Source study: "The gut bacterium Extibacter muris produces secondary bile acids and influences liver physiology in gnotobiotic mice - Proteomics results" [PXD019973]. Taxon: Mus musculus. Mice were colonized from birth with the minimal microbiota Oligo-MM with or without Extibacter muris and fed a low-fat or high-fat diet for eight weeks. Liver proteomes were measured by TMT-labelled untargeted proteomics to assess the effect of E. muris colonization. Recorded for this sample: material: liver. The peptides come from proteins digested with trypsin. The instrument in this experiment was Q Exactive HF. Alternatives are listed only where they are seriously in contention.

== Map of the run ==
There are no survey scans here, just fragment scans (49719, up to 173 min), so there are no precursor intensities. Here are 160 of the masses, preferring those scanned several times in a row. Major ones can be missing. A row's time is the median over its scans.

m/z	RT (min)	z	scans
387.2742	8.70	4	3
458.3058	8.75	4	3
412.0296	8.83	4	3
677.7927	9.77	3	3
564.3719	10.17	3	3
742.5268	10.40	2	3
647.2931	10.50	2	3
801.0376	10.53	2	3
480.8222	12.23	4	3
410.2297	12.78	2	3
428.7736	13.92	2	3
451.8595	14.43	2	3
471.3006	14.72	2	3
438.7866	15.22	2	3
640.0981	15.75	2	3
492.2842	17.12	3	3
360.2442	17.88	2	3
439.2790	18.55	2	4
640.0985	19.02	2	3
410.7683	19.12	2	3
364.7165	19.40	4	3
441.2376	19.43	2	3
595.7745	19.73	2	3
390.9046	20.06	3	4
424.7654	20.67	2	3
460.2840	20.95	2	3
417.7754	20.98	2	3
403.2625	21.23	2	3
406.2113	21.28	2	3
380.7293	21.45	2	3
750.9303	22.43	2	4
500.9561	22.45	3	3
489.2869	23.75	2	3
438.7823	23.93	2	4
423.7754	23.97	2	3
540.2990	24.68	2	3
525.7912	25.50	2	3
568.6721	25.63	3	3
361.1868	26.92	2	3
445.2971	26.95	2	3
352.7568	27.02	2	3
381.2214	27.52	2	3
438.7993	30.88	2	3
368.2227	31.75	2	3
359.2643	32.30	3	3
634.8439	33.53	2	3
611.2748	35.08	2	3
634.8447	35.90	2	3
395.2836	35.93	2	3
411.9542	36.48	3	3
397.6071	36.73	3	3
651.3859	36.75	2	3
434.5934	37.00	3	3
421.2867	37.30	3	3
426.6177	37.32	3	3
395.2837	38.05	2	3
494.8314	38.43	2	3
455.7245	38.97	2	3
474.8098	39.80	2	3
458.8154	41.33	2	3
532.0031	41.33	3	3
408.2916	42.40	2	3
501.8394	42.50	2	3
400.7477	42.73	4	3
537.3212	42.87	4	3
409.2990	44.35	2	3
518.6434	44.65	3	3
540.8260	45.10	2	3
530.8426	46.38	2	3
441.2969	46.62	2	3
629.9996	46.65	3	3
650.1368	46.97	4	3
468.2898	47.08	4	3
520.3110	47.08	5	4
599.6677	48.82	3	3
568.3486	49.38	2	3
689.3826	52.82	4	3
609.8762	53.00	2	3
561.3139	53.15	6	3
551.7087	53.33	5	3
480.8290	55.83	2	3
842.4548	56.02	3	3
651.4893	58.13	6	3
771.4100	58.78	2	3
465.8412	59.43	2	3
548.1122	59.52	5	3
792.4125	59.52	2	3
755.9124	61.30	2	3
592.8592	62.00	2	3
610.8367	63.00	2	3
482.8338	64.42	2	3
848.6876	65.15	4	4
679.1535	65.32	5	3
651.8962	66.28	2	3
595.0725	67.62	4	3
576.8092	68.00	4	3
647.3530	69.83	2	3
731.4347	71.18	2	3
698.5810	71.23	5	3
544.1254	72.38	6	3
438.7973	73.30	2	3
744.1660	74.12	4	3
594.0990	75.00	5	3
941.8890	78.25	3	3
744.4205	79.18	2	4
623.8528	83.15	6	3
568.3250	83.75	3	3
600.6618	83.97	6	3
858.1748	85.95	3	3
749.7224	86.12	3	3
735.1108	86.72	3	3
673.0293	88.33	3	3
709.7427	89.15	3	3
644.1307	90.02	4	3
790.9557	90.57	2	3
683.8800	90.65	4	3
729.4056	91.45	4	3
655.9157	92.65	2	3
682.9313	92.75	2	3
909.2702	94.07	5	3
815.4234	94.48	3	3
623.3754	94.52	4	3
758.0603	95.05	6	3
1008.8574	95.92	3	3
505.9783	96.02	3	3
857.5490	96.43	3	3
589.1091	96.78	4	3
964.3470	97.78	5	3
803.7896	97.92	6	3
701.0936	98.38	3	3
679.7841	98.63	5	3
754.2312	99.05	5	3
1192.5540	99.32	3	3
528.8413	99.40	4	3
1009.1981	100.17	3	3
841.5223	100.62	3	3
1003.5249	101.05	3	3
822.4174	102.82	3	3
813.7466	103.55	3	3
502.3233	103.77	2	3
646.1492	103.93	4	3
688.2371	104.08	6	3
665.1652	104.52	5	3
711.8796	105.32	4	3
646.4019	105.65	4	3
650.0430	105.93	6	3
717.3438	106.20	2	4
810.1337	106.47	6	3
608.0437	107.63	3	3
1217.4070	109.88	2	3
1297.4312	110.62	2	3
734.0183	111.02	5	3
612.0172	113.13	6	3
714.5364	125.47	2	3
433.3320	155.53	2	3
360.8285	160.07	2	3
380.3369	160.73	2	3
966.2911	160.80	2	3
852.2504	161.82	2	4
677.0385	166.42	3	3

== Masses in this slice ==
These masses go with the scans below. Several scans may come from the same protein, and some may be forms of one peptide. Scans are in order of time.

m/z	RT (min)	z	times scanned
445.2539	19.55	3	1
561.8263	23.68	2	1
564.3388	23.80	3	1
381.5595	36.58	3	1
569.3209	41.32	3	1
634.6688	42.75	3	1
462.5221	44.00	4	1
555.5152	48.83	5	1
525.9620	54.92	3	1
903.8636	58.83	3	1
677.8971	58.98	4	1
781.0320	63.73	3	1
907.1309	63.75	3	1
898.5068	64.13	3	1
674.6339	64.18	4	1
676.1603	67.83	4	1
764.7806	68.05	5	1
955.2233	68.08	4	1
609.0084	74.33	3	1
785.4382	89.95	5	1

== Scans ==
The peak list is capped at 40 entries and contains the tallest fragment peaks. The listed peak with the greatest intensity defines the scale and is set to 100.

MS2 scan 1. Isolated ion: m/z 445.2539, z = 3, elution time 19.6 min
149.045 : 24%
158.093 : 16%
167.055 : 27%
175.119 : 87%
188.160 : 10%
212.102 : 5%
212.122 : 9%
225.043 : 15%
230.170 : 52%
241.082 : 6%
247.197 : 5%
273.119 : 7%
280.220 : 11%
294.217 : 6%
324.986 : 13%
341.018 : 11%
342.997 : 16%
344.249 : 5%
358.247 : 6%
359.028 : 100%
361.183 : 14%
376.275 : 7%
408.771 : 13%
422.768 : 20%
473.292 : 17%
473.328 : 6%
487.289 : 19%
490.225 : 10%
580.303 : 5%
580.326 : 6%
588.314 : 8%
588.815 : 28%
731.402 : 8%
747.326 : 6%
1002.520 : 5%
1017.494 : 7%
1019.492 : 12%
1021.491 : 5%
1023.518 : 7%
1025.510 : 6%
Explained peaks: y1-NH3 158.093, y1 175.119, cleaved tag 230.170, y2-NH3 273.119, b1²⁺ 294.217, b2²⁺ 358.247, y3 361.183, b3²⁺ 422.768, b4²⁺ 487.289, y4 490.225, b6²⁺ 580.326, y6 747.326
Putative peptide: (tmt)-K(tmt)QEEADR
Conf.: 98%

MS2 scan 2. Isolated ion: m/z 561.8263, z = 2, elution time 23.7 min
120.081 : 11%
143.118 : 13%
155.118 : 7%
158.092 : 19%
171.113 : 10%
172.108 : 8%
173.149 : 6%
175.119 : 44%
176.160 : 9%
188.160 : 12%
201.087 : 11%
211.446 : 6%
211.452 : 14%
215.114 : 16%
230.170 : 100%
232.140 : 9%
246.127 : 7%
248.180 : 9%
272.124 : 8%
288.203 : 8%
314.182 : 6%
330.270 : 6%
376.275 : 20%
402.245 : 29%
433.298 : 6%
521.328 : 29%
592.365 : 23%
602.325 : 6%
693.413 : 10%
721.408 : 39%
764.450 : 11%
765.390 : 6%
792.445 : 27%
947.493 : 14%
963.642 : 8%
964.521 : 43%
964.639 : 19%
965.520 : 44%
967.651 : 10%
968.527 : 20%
Explained peaks: y1-NH3 158.092, y1 175.119, y2-NH3 215.114, cleaved tag 230.170, y2 232.140, internal-AEA 272.124, y3-NH3 314.182, a1 330.270, y4 402.245, b2 521.328, b3 592.365, y6 602.325, a4 693.413, b4 721.408, a5 764.450, y7 765.390, b5 792.445
Putative peptide: K(tmt)YAEAVGR
Conf.: 55%
Lower-ranked matches: (tmt)-KYAEAVGR (40%)
The peaks do not settle the modification site.

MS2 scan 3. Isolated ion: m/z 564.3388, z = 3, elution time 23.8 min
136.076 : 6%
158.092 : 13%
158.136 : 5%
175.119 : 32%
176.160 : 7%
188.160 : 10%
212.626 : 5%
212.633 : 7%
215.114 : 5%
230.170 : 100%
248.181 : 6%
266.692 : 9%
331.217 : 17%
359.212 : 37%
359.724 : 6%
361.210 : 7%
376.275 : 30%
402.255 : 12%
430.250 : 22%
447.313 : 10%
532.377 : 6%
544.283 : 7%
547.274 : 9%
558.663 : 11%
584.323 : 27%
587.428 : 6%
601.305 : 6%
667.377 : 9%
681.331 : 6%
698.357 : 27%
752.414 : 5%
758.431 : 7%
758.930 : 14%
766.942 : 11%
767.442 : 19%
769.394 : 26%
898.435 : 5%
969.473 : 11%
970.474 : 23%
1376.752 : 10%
Explained peaks: cleaved tag 230.170, y2²⁺ 266.692, y4²⁺ 359.724, y1 376.275, y2 532.377, y7-NH3²⁺ 544.283, p-NH3³⁺ 558.663, b1 587.428
Putative peptide: (tmt)-K(tmt)QEEADRK(tmt)
Conf.: 90%
Another precursor seems to contribute: (tmt)-EAPGPAGSGR (2+), giving y1 175.119, b2 430.250, b4 584.323, y7 601.305, y8 698.357, b6 752.414, y9 769.394

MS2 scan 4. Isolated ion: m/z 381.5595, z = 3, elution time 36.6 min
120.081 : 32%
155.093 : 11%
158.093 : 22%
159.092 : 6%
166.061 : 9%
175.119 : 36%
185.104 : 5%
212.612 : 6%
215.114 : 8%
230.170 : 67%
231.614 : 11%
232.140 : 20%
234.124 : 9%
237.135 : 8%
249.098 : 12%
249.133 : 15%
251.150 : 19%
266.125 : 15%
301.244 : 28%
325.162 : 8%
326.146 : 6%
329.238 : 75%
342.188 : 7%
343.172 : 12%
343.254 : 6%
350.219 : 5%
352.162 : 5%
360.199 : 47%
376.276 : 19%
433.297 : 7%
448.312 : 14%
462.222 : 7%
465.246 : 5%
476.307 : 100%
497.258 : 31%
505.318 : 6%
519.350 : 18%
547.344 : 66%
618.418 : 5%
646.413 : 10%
Explained peaks: immonium F 120.081, y1-NH3 158.093, y1 175.119, y2-NH3 215.114, cleaved tag 230.170, y2 232.140, internal-VH 237.135, y4²⁺ 249.133, internal-HQ 266.125, a1 301.244, b1 329.238, y3-H2O 342.188, y3-NH3 343.172, y3 360.199, a2 448.312, b2 476.307, y4 497.258, a3 519.350, b3 547.344, a4 618.418, b4 646.413
Putative peptide: (tmt)-VFAVHQGR
Conf.: 99%

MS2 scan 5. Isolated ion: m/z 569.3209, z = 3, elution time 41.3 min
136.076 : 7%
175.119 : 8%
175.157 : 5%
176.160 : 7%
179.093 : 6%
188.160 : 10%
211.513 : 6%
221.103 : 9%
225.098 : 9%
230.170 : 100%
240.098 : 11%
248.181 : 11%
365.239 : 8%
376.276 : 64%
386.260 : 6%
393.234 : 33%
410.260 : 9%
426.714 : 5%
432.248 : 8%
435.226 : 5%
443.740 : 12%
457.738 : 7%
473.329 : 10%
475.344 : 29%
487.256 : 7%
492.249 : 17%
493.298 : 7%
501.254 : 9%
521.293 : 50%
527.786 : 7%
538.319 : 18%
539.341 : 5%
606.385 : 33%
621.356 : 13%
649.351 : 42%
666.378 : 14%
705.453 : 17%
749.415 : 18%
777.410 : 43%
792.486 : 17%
Explained peaks: immonium Y 136.076, internal-HS 225.098, cleaved tag 230.170, a1 365.239, y1 376.276, b1 393.234, b5²⁺ 457.738, y2 475.344, b6-H2O²⁺ 492.249, a2 493.298, b6²⁺ 501.254, b2 521.293, y3 606.385, a3 621.356, b3 649.351, y4 705.453, a4 749.415, b4 777.410, y5 792.486
Putative peptide: (tmt)-YQQQHSVMVK(tmt)
Conf.: 99%

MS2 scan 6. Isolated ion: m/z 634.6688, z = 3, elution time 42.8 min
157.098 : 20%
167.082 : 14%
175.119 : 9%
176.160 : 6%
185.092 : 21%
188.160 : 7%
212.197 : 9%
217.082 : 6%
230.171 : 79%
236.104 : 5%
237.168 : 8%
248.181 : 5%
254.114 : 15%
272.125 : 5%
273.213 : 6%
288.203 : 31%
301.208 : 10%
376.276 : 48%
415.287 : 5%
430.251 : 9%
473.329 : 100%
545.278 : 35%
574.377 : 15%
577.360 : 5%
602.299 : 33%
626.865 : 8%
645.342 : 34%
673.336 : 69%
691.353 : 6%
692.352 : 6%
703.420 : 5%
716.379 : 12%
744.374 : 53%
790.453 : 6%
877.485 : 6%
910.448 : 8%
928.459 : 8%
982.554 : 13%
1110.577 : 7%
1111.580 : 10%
Explained peaks: internal-PS-CO 157.098, internal-PS-H2O 167.082, internal-PS 185.092, internal-SE 217.082, cleaved tag 230.171, y2²⁺ 237.168, internal-SPS-H2O 254.114, internal-SPS 272.125, a1 273.213, b1 301.208, y1 376.276, b2 430.251, y2 473.329, b3 545.278, y3 574.377, b4 602.299, a5 645.342, b5 673.336, y4 703.420, a6 716.379, b6 744.374, y5 790.453, y6 877.485, b8-H2O 910.448, b8 928.459
Putative peptide: (tmt)-AEDGAAPSPSSETPK(tmt)
Conf.: 99%

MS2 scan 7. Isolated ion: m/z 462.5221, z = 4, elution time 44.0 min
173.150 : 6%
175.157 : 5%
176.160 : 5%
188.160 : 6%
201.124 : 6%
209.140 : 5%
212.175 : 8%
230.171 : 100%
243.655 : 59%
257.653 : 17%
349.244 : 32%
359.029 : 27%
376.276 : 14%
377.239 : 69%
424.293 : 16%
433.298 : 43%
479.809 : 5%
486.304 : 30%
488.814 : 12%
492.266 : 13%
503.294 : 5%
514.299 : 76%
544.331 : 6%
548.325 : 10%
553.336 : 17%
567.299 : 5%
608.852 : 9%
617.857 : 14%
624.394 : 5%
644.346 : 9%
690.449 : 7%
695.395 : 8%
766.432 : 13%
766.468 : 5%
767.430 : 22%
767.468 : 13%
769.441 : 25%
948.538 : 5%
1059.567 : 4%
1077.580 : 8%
Explained peaks: cleaved tag 230.171, b2²⁺ 257.653, a1 349.244, y1 376.276, b1 377.239, y4²⁺ 424.293, y2 433.298, y5-H2O²⁺ 479.809, a2 486.304, y5²⁺ 488.814, b2 514.299, y6-H2O²⁺ 544.331, y6²⁺ 553.336, y7-H2O²⁺ 608.852, y7²⁺ 617.857
Putative peptide: (tmt)-FHVEEEGK(tmt)GK(tmt)
Conf.: 99%

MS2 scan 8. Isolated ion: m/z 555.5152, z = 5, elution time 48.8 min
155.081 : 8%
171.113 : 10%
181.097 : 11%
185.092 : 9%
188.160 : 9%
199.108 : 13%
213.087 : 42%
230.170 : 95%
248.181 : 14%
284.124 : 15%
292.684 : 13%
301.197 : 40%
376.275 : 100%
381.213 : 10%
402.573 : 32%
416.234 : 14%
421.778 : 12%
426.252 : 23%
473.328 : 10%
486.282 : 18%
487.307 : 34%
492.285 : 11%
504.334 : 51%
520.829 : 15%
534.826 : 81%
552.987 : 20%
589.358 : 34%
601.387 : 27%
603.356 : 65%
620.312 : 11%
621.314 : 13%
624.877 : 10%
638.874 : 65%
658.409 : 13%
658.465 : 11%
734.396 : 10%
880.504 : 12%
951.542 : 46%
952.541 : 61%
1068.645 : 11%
Explained peaks: internal-GP 155.081, internal-PT-CO 171.113, internal-PT-H2O 181.097, internal-PS 185.092, internal-PT 199.108, internal-PD 213.087, cleaved tag 230.170, internal-APD 284.124, y3-NH3²⁺ 292.684, y3²⁺ 301.197, y1 376.275, b7³⁺ 402.573, b4²⁺ 421.778, b8³⁺ 426.252, y2-NH3 487.307, b10³⁺ 492.285, y2 504.334, b6²⁺ 534.826, y3 601.387, b7²⁺ 603.356, b8²⁺ 638.874, y4 658.409, b2 658.465, b6 1068.645
Putative peptide: (tmt)-AK(tmt)PSPEHAPTISAPDASGPQK(tmt)
Conf.: 99%

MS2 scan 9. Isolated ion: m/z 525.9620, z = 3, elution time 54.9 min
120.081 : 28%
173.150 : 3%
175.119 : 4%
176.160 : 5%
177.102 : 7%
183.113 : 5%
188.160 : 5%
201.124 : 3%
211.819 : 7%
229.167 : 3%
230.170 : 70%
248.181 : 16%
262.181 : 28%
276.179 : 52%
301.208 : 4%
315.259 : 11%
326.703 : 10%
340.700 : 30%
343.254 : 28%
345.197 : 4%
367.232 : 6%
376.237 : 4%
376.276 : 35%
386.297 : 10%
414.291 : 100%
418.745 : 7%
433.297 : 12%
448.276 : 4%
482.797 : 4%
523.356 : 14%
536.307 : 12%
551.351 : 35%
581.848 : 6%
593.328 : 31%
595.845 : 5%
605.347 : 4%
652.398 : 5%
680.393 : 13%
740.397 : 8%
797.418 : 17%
Explained peaks: immonium F 120.081, cleaved tag 230.170, b3²⁺ 276.179, b1 301.208, y1 376.276, a2 386.297, b2 414.291, y2 433.297, a3 523.356, b3 551.351
Putative peptide: (tmt)-ALHGSWFDGK(tmt)
Conf.: 85%
Lower-ranked matches: other (15%)

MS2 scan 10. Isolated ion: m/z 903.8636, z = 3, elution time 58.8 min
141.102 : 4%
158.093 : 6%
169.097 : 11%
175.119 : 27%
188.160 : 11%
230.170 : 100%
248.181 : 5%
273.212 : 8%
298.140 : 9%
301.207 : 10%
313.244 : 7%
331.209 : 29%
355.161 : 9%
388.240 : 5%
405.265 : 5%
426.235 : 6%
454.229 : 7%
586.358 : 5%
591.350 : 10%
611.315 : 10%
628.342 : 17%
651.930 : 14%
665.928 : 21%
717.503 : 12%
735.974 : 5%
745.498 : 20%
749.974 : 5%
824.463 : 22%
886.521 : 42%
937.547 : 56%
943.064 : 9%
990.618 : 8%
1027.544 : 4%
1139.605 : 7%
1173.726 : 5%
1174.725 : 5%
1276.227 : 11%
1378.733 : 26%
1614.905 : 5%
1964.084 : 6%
Explained peaks: internal-PA-CO 141.102, y1-NH3 158.093, internal-PA 169.097, y1 175.119, cleaved tag 230.170, a1 273.212, internal-PAE 298.140, b1 301.207, y3 331.209, internal-PAEG 355.161, b2 388.240, internal-PAEGV 454.229, internal-K(tmt)PM 586.358, y6-NH3 611.315, y6 628.342, b6²⁺ 665.928, a3 717.503, b3 745.498, b8²⁺ 749.974, y8 824.463, b11²⁺ 886.521, y9 937.547, b12²⁺ 943.064, y11 1139.605, y14 1378.733, y17 1964.084
Putative peptide: (tmt)-ASK(tmt)PMK(tmt)PAASDLPVPAEGVR as its M+1 isotope
Conf.: 99%

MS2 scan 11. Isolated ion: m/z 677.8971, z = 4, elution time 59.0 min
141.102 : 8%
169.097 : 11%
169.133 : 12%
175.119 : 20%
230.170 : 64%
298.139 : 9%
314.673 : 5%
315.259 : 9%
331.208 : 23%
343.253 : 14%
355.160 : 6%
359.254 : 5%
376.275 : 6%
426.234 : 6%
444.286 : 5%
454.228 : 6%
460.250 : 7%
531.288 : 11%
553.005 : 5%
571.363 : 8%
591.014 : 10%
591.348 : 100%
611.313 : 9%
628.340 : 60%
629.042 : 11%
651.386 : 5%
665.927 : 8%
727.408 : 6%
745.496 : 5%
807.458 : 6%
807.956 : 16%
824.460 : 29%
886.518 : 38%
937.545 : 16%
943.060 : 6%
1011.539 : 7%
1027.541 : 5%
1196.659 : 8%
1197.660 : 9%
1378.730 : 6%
Explained peaks: internal-PA-CO 141.102, internal-PA 169.097, y1 175.119, cleaved tag 230.170, internal-PAE 298.139, y6²⁺ 314.673, y3 331.208, internal-PAEG 355.160, b6³⁺ 444.286, internal-PAEGV 454.228, y4 460.250, y5 531.288, b10³⁺ 553.005, b11³⁺ 591.348, y6-NH3 611.313, y6 628.340, b12³⁺ 629.042, b6²⁺ 665.927, y7 727.408, b3 745.496, y8 824.460, b11²⁺ 886.518, y9 937.545, b12²⁺ 943.060, y14 1378.730
Putative peptide: (tmt)-ASK(tmt)PMK(tmt)PAASDLPVPAEGVR
Conf.: 99%

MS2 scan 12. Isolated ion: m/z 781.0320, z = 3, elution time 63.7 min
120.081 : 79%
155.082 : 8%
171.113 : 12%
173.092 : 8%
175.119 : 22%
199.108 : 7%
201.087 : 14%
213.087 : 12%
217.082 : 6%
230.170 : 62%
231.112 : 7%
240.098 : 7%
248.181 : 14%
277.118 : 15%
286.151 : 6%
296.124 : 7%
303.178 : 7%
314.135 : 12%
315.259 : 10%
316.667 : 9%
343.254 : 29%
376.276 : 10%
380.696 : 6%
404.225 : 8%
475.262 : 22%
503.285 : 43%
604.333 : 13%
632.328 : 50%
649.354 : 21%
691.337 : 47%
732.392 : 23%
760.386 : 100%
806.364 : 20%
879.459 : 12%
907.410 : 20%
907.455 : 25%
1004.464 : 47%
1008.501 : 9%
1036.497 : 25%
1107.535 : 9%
Explained peaks: immonium F 120.081, internal-AT-H2O 155.082, internal-TP-CO 171.113, internal-AT 173.092, y1 175.119, internal-TP 199.108, internal-EA 201.087, internal-TD 217.082, cleaved tag 230.170, internal-FE 277.118, y2-NH3 286.151, internal-PTD-H2O 296.124, y2 303.178, internal-PTD 314.135, a1 315.259, b1 343.254, y3 404.225, y4 475.262, b2 503.285, a3 604.333, b3 632.328, y6 691.337, a4 732.392, b4 760.386, y7 806.364, a5 879.459, y8 907.410, b5 907.455, y9 1004.464, a6 1008.501, b6 1036.497, b7 1107.535
Putative peptide: (tmt)-IC(cam)EQFEAETPTDSEATQR
Conf.: 99%

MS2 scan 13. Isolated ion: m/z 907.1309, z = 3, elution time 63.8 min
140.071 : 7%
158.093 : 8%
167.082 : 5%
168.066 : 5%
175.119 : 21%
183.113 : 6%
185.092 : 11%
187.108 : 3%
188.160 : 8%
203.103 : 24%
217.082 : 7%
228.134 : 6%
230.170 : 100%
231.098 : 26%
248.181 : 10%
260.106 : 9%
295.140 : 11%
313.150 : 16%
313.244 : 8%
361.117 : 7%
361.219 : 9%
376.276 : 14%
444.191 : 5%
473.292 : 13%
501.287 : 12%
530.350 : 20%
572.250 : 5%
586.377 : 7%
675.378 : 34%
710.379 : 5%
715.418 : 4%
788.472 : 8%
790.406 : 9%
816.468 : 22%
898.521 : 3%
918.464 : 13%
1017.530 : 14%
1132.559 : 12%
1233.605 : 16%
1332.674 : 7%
Explained peaks: y1-NH3 158.093, internal-PS-H2O 167.082, y1 175.119, internal-PS 185.092, internal-SV 187.108, a2 203.103, internal-TD 217.082, internal-QV 228.134, cleaved tag 230.170, b2 231.098, internal-QM 260.106, internal-PSQ-H2O 295.140, internal-PSQ 313.150, y3 361.219, internal-PSQM 444.191, internal-DK(tmt) 473.292, internal-PSQMQ 572.250, internal-IDK(tmt) 586.377, y6 675.378, internal-EIDK(tmt) 715.418, a5 788.472, y7 790.406, b5 816.468, y8 918.464, y9 1017.530, y10 1132.559, y11 1233.605, y12 1332.674
Putative peptide: TEIDK(tmt)PSQMQVTDVQDNSISVR
Conf.: 99%

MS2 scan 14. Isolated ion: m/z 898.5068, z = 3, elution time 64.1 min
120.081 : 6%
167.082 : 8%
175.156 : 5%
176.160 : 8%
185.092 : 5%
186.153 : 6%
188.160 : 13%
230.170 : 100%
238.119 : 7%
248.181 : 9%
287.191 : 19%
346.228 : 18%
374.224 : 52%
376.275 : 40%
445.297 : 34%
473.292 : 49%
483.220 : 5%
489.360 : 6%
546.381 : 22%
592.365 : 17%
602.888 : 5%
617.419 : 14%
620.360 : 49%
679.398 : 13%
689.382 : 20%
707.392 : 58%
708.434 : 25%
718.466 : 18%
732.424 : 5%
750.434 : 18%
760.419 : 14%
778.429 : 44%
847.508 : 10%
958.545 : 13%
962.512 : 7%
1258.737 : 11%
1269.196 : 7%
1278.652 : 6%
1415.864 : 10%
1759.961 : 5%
Explained peaks: immonium F 120.081, internal-PS-H2O 167.082, internal-PS 185.092, cleaved tag 230.170, b1 287.191, a2 346.228, b2 374.224, y1 376.275, a3 445.297, b3 473.292, y2 489.360, y3 546.381, a4 592.365, y7²⁺ 602.888, y4 617.419, b4 620.360, a5 679.398, b5-H2O 689.382, b5 707.392, y9²⁺ 708.434, y5 718.466, a6 750.434, b6-H2O 760.419, b6 778.429, y6 847.508, y15²⁺ 958.545, b8 962.512, b12 1278.652, y9 1415.864
Putative peptide: (tmt)-GSVFSAPSASGTPNK(tmt)ETAGLK(tmt)
Conf.: 99%

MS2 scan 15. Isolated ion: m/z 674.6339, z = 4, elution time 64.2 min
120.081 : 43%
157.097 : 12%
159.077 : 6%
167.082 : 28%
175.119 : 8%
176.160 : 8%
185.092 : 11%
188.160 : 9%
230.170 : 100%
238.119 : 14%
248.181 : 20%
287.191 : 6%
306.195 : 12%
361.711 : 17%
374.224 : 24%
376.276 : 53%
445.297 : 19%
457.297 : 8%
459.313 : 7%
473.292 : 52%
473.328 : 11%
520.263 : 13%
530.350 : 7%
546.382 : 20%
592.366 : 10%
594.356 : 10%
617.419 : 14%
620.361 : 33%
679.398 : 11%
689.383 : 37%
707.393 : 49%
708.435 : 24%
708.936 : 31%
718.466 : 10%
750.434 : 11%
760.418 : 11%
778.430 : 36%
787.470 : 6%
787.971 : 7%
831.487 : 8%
Explained peaks: immonium F 120.081, internal-PS-CO 157.097, internal-SA 159.077, internal-PS-H2O 167.082, internal-PS 185.092, cleaved tag 230.170, b1 287.191, b2 374.224, y1 376.276, a3 445.297, b3 473.292, y3 546.382, a4 592.366, y4 617.419, b4 620.361, a5 679.398, b5-H2O 689.383, b5 707.393, y9²⁺ 708.435, y9²⁺ 13C 708.936, y5 718.466, a6 750.434, b6-H2O 760.418, b6 778.430, y11²⁺ 787.470, y11²⁺ 13C 787.971
Putative peptide: (tmt)-GSVFSAPSASGTPNK(tmt)ETAGLK(tmt) as its M+2 isotope
Conf.: 99%

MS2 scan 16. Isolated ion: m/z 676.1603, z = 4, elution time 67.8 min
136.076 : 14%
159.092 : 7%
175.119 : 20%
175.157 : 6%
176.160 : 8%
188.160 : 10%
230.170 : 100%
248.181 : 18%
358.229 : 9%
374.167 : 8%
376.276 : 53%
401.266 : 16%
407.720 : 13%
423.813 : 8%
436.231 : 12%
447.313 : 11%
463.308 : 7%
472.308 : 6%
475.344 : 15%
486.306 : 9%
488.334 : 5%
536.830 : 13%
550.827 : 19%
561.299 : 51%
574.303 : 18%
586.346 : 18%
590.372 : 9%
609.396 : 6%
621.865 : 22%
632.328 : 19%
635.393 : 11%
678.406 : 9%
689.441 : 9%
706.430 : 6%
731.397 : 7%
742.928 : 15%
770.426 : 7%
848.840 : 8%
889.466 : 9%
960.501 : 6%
Explained peaks: cleaved tag 230.170, b1 358.229, y1 376.276, y3²⁺ 423.813, b4²⁺ 486.306, y4²⁺ 488.334, b5²⁺ 550.827, b6²⁺ 586.346, y6²⁺ 609.396, b7²⁺ 621.865, b8²⁺ 678.406, b9²⁺ 742.928
Putative peptide: (tmt)-QK(tmt)QQEAALELEELK(tmt)K(tmt)
Conf.: 99%

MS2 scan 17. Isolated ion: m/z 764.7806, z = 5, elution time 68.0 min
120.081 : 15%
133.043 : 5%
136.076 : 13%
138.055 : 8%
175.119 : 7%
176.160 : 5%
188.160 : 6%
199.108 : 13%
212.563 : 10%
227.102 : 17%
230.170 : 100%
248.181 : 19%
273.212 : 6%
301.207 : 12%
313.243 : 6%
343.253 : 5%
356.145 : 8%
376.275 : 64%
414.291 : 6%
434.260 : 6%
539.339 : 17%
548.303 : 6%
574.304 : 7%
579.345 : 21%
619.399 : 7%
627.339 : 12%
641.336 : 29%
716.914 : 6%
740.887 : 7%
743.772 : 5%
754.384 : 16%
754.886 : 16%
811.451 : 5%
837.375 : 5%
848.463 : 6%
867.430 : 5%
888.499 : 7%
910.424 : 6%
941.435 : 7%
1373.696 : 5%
Explained peaks: immonium F 120.081, immonium C(cam) 133.043, immonium Y 136.076, cleaved tag 230.170, internal-EPE 356.145, y1 376.275, b2 434.260, y2 539.339, b3 548.303, b7²⁺ 641.336, y8²⁺ 716.914, b9²⁺ 754.384, b9²⁺ 13C 754.886, y5 811.451, b5 837.375, b11²⁺ 867.430
Putative peptide: (tmt)-GFNC(cam)ESK(tmt)PEPEETC(cam)FDK(tmt)YTGNTYK(tmt) as its M+2 isotope
Conf.: 85%
Lower-ranked matches: other (15%)

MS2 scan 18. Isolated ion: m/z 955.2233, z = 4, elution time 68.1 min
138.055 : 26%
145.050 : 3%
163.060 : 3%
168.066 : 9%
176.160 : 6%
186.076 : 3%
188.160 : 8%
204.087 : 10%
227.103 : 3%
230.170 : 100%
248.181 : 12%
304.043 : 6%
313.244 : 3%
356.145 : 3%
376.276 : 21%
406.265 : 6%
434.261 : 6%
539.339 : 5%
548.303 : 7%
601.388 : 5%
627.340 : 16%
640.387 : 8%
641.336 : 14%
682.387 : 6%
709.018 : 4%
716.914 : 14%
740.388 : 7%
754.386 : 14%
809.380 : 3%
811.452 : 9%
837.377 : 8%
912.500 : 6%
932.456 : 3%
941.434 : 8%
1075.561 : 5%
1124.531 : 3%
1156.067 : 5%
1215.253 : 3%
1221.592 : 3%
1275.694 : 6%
Explained peaks: cleaved tag 230.170, internal-EPE 356.145, y1 376.276, a2 406.265, b2 434.261, y2 539.339, b3 548.303, y3 640.387, b7²⁺ 641.336, y8²⁺ 716.914, b9²⁺ 754.386, a5 809.380, y5 811.452, b5 837.377, y6 912.500, y7 1075.561, y15²⁺ 1156.067
Putative peptide: (tmt)-GFNC(cam)ESK(tmt)PEPEETC(cam)FDK(tmt)YTGNTYK(tmt)
Conf.: 99%

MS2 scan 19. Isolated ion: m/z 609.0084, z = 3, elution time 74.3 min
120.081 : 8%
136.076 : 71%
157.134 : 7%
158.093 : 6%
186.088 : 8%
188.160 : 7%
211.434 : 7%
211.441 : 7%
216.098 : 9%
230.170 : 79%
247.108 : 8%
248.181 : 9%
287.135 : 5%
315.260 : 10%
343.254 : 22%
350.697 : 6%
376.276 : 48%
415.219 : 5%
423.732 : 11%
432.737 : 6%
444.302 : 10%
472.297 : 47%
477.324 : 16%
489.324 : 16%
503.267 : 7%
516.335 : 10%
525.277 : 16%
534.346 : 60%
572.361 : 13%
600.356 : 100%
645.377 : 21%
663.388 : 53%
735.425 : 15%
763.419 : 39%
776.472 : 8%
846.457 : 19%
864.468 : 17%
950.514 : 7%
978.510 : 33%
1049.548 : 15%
Explained peaks: immonium Y 136.076, internal-NA-CO 158.093, internal-NA 186.088, internal-TN 216.098, cleaved tag 230.170, internal-TNA 287.135, a1 315.260, b1 343.254, y1 376.276, a2 444.302, b2 472.297, y2 477.324, y3-H2O 516.335, y3 534.346, a3 572.361, b3 600.356, y4-H2O 645.377, y4 663.388, a4 735.425, b4 763.419, y5 776.472, b5-H2O 846.457, b5 864.468, a6 950.514, b6 978.510, b7 1049.548
Putative peptide: (tmt)-LEQYTNAIEGTK(tmt)
Conf.: 99%

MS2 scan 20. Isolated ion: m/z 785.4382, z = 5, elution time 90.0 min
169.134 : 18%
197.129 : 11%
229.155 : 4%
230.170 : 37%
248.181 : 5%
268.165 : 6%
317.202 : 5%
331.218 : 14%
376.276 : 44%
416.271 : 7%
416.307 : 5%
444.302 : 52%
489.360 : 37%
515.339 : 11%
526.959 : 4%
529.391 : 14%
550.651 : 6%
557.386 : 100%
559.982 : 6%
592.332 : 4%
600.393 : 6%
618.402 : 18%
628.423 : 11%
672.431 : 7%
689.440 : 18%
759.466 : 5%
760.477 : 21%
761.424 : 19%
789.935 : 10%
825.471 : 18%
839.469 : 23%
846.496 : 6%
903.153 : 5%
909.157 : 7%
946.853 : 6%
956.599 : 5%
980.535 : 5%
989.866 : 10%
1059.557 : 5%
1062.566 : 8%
Explained peaks: internal-VP-CO 169.134, internal-VP 197.129, cleaved tag 230.170, internal-PVA 268.165, b1 317.202, y1 376.276, b2 416.271, y2 489.360, b3 515.339, b13³⁺ 526.959, b14³⁺ 559.982, b15³⁺ 592.332, y3-H2O 600.393, y3 618.402, b4 628.423, y4 689.440, b5 759.466, y5 760.477, b12²⁺ 761.424, b13²⁺ 789.935, b14²⁺ 839.469, b6 846.496, b21³⁺ 909.157, b22³⁺ 946.853, y7 956.599, b23³⁺ 989.866, b18²⁺ 1059.557
Putative peptide: (tmt)-SVVLMSHLGRPDGVPMPDK(tmt)YSLEPVAAELK(tmt)
Conf.: 99%

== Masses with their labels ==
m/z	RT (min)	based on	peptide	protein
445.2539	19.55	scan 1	(tmt)-K(tmt)QEEADR	Cald1
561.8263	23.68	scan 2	K(tmt)YAEAVGR (site uncertain)	Pgk1
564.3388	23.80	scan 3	(tmt)-K(tmt)QEEADRK(tmt)	Cald1
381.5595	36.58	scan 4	(tmt)-VFAVHQGR	Fn1
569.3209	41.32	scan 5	(tmt)-YQQQHSVMVK(tmt)	Pex19
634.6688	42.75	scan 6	(tmt)-AEDGAAPSPSSETPK(tmt)	Marcks
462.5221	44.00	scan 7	(tmt)-FHVEEEGK(tmt)GK(tmt)	Pgk1 (or a close relative)
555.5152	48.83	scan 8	(tmt)-AK(tmt)PSPEHAPTISAPDASGPQK(tmt)	Pex19
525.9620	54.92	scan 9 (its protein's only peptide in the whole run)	(tmt)-ALHGSWFDGK(tmt)	Lemd3 (rests on one peptide)
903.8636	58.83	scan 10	(tmt)-ASK(tmt)PMK(tmt)PAASDLPVPAEGVR as its M+1 isotope	Cald1
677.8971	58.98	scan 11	(tmt)-ASK(tmt)PMK(tmt)PAASDLPVPAEGVR	Cald1
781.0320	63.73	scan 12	(tmt)-IC(cam)EQFEAETPTDSEATQR	Pex19
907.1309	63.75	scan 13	TEIDK(tmt)PSQMQVTDVQDNSISVR	Fn1
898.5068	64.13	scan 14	(tmt)-GSVFSAPSASGTPNK(tmt)ETAGLK(tmt)	Cald1
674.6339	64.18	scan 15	(tmt)-GSVFSAPSASGTPNK(tmt)ETAGLK(tmt) as its M+2 isotope	Cald1
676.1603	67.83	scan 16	(tmt)-QK(tmt)QQEAALELEELK(tmt)K(tmt)	Cald1
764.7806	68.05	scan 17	(tmt)-GFNC(cam)ESK(tmt)PEPEETC(cam)FDK(tmt)YTGNTYK(tmt) as its M+2 isotope	Fn1
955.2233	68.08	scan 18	(tmt)-GFNC(cam)ESK(tmt)PEPEETC(cam)FDK(tmt)YTGNTYK(tmt)	Fn1
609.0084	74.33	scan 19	(tmt)-LEQYTNAIEGTK(tmt)	Cald1
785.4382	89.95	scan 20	(tmt)-SVVLMSHLGRPDGVPMPDK(tmt)YSLEPVAAELK(tmt)	Pgk1

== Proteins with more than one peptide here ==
- Scans 1, 3, 10, 11, 14, 15, 16 and 19: 6 peptides of Caldesmon 1 (Cald1, E9QA15). These scans cover residues 532-546, 563-570, 654-685 and 694-714 of its 768 residues.
- Scans 2, 7 and 20: 3 peptides of Phosphoglycerate kinase 1 (Pgk1, P09411). These scans cover residues 57-86, 124-133 and 323-330 of its 417 residues. 1 of the peptides could also come from a close relative.
- Scans 4, 13, 17 and 18: 3 peptides of Fibronectin (Fn1, P11276). These scans cover residues 85-108, 976-983 and 1630-1651 of its 2477 residues.
- Scans 5, 8 and 12: 3 peptides of Peroxisomal biogenesis factor 19 (Pex19, Q8VCI5). These scans cover residues 32-52 and 218-245 of its 299 residues.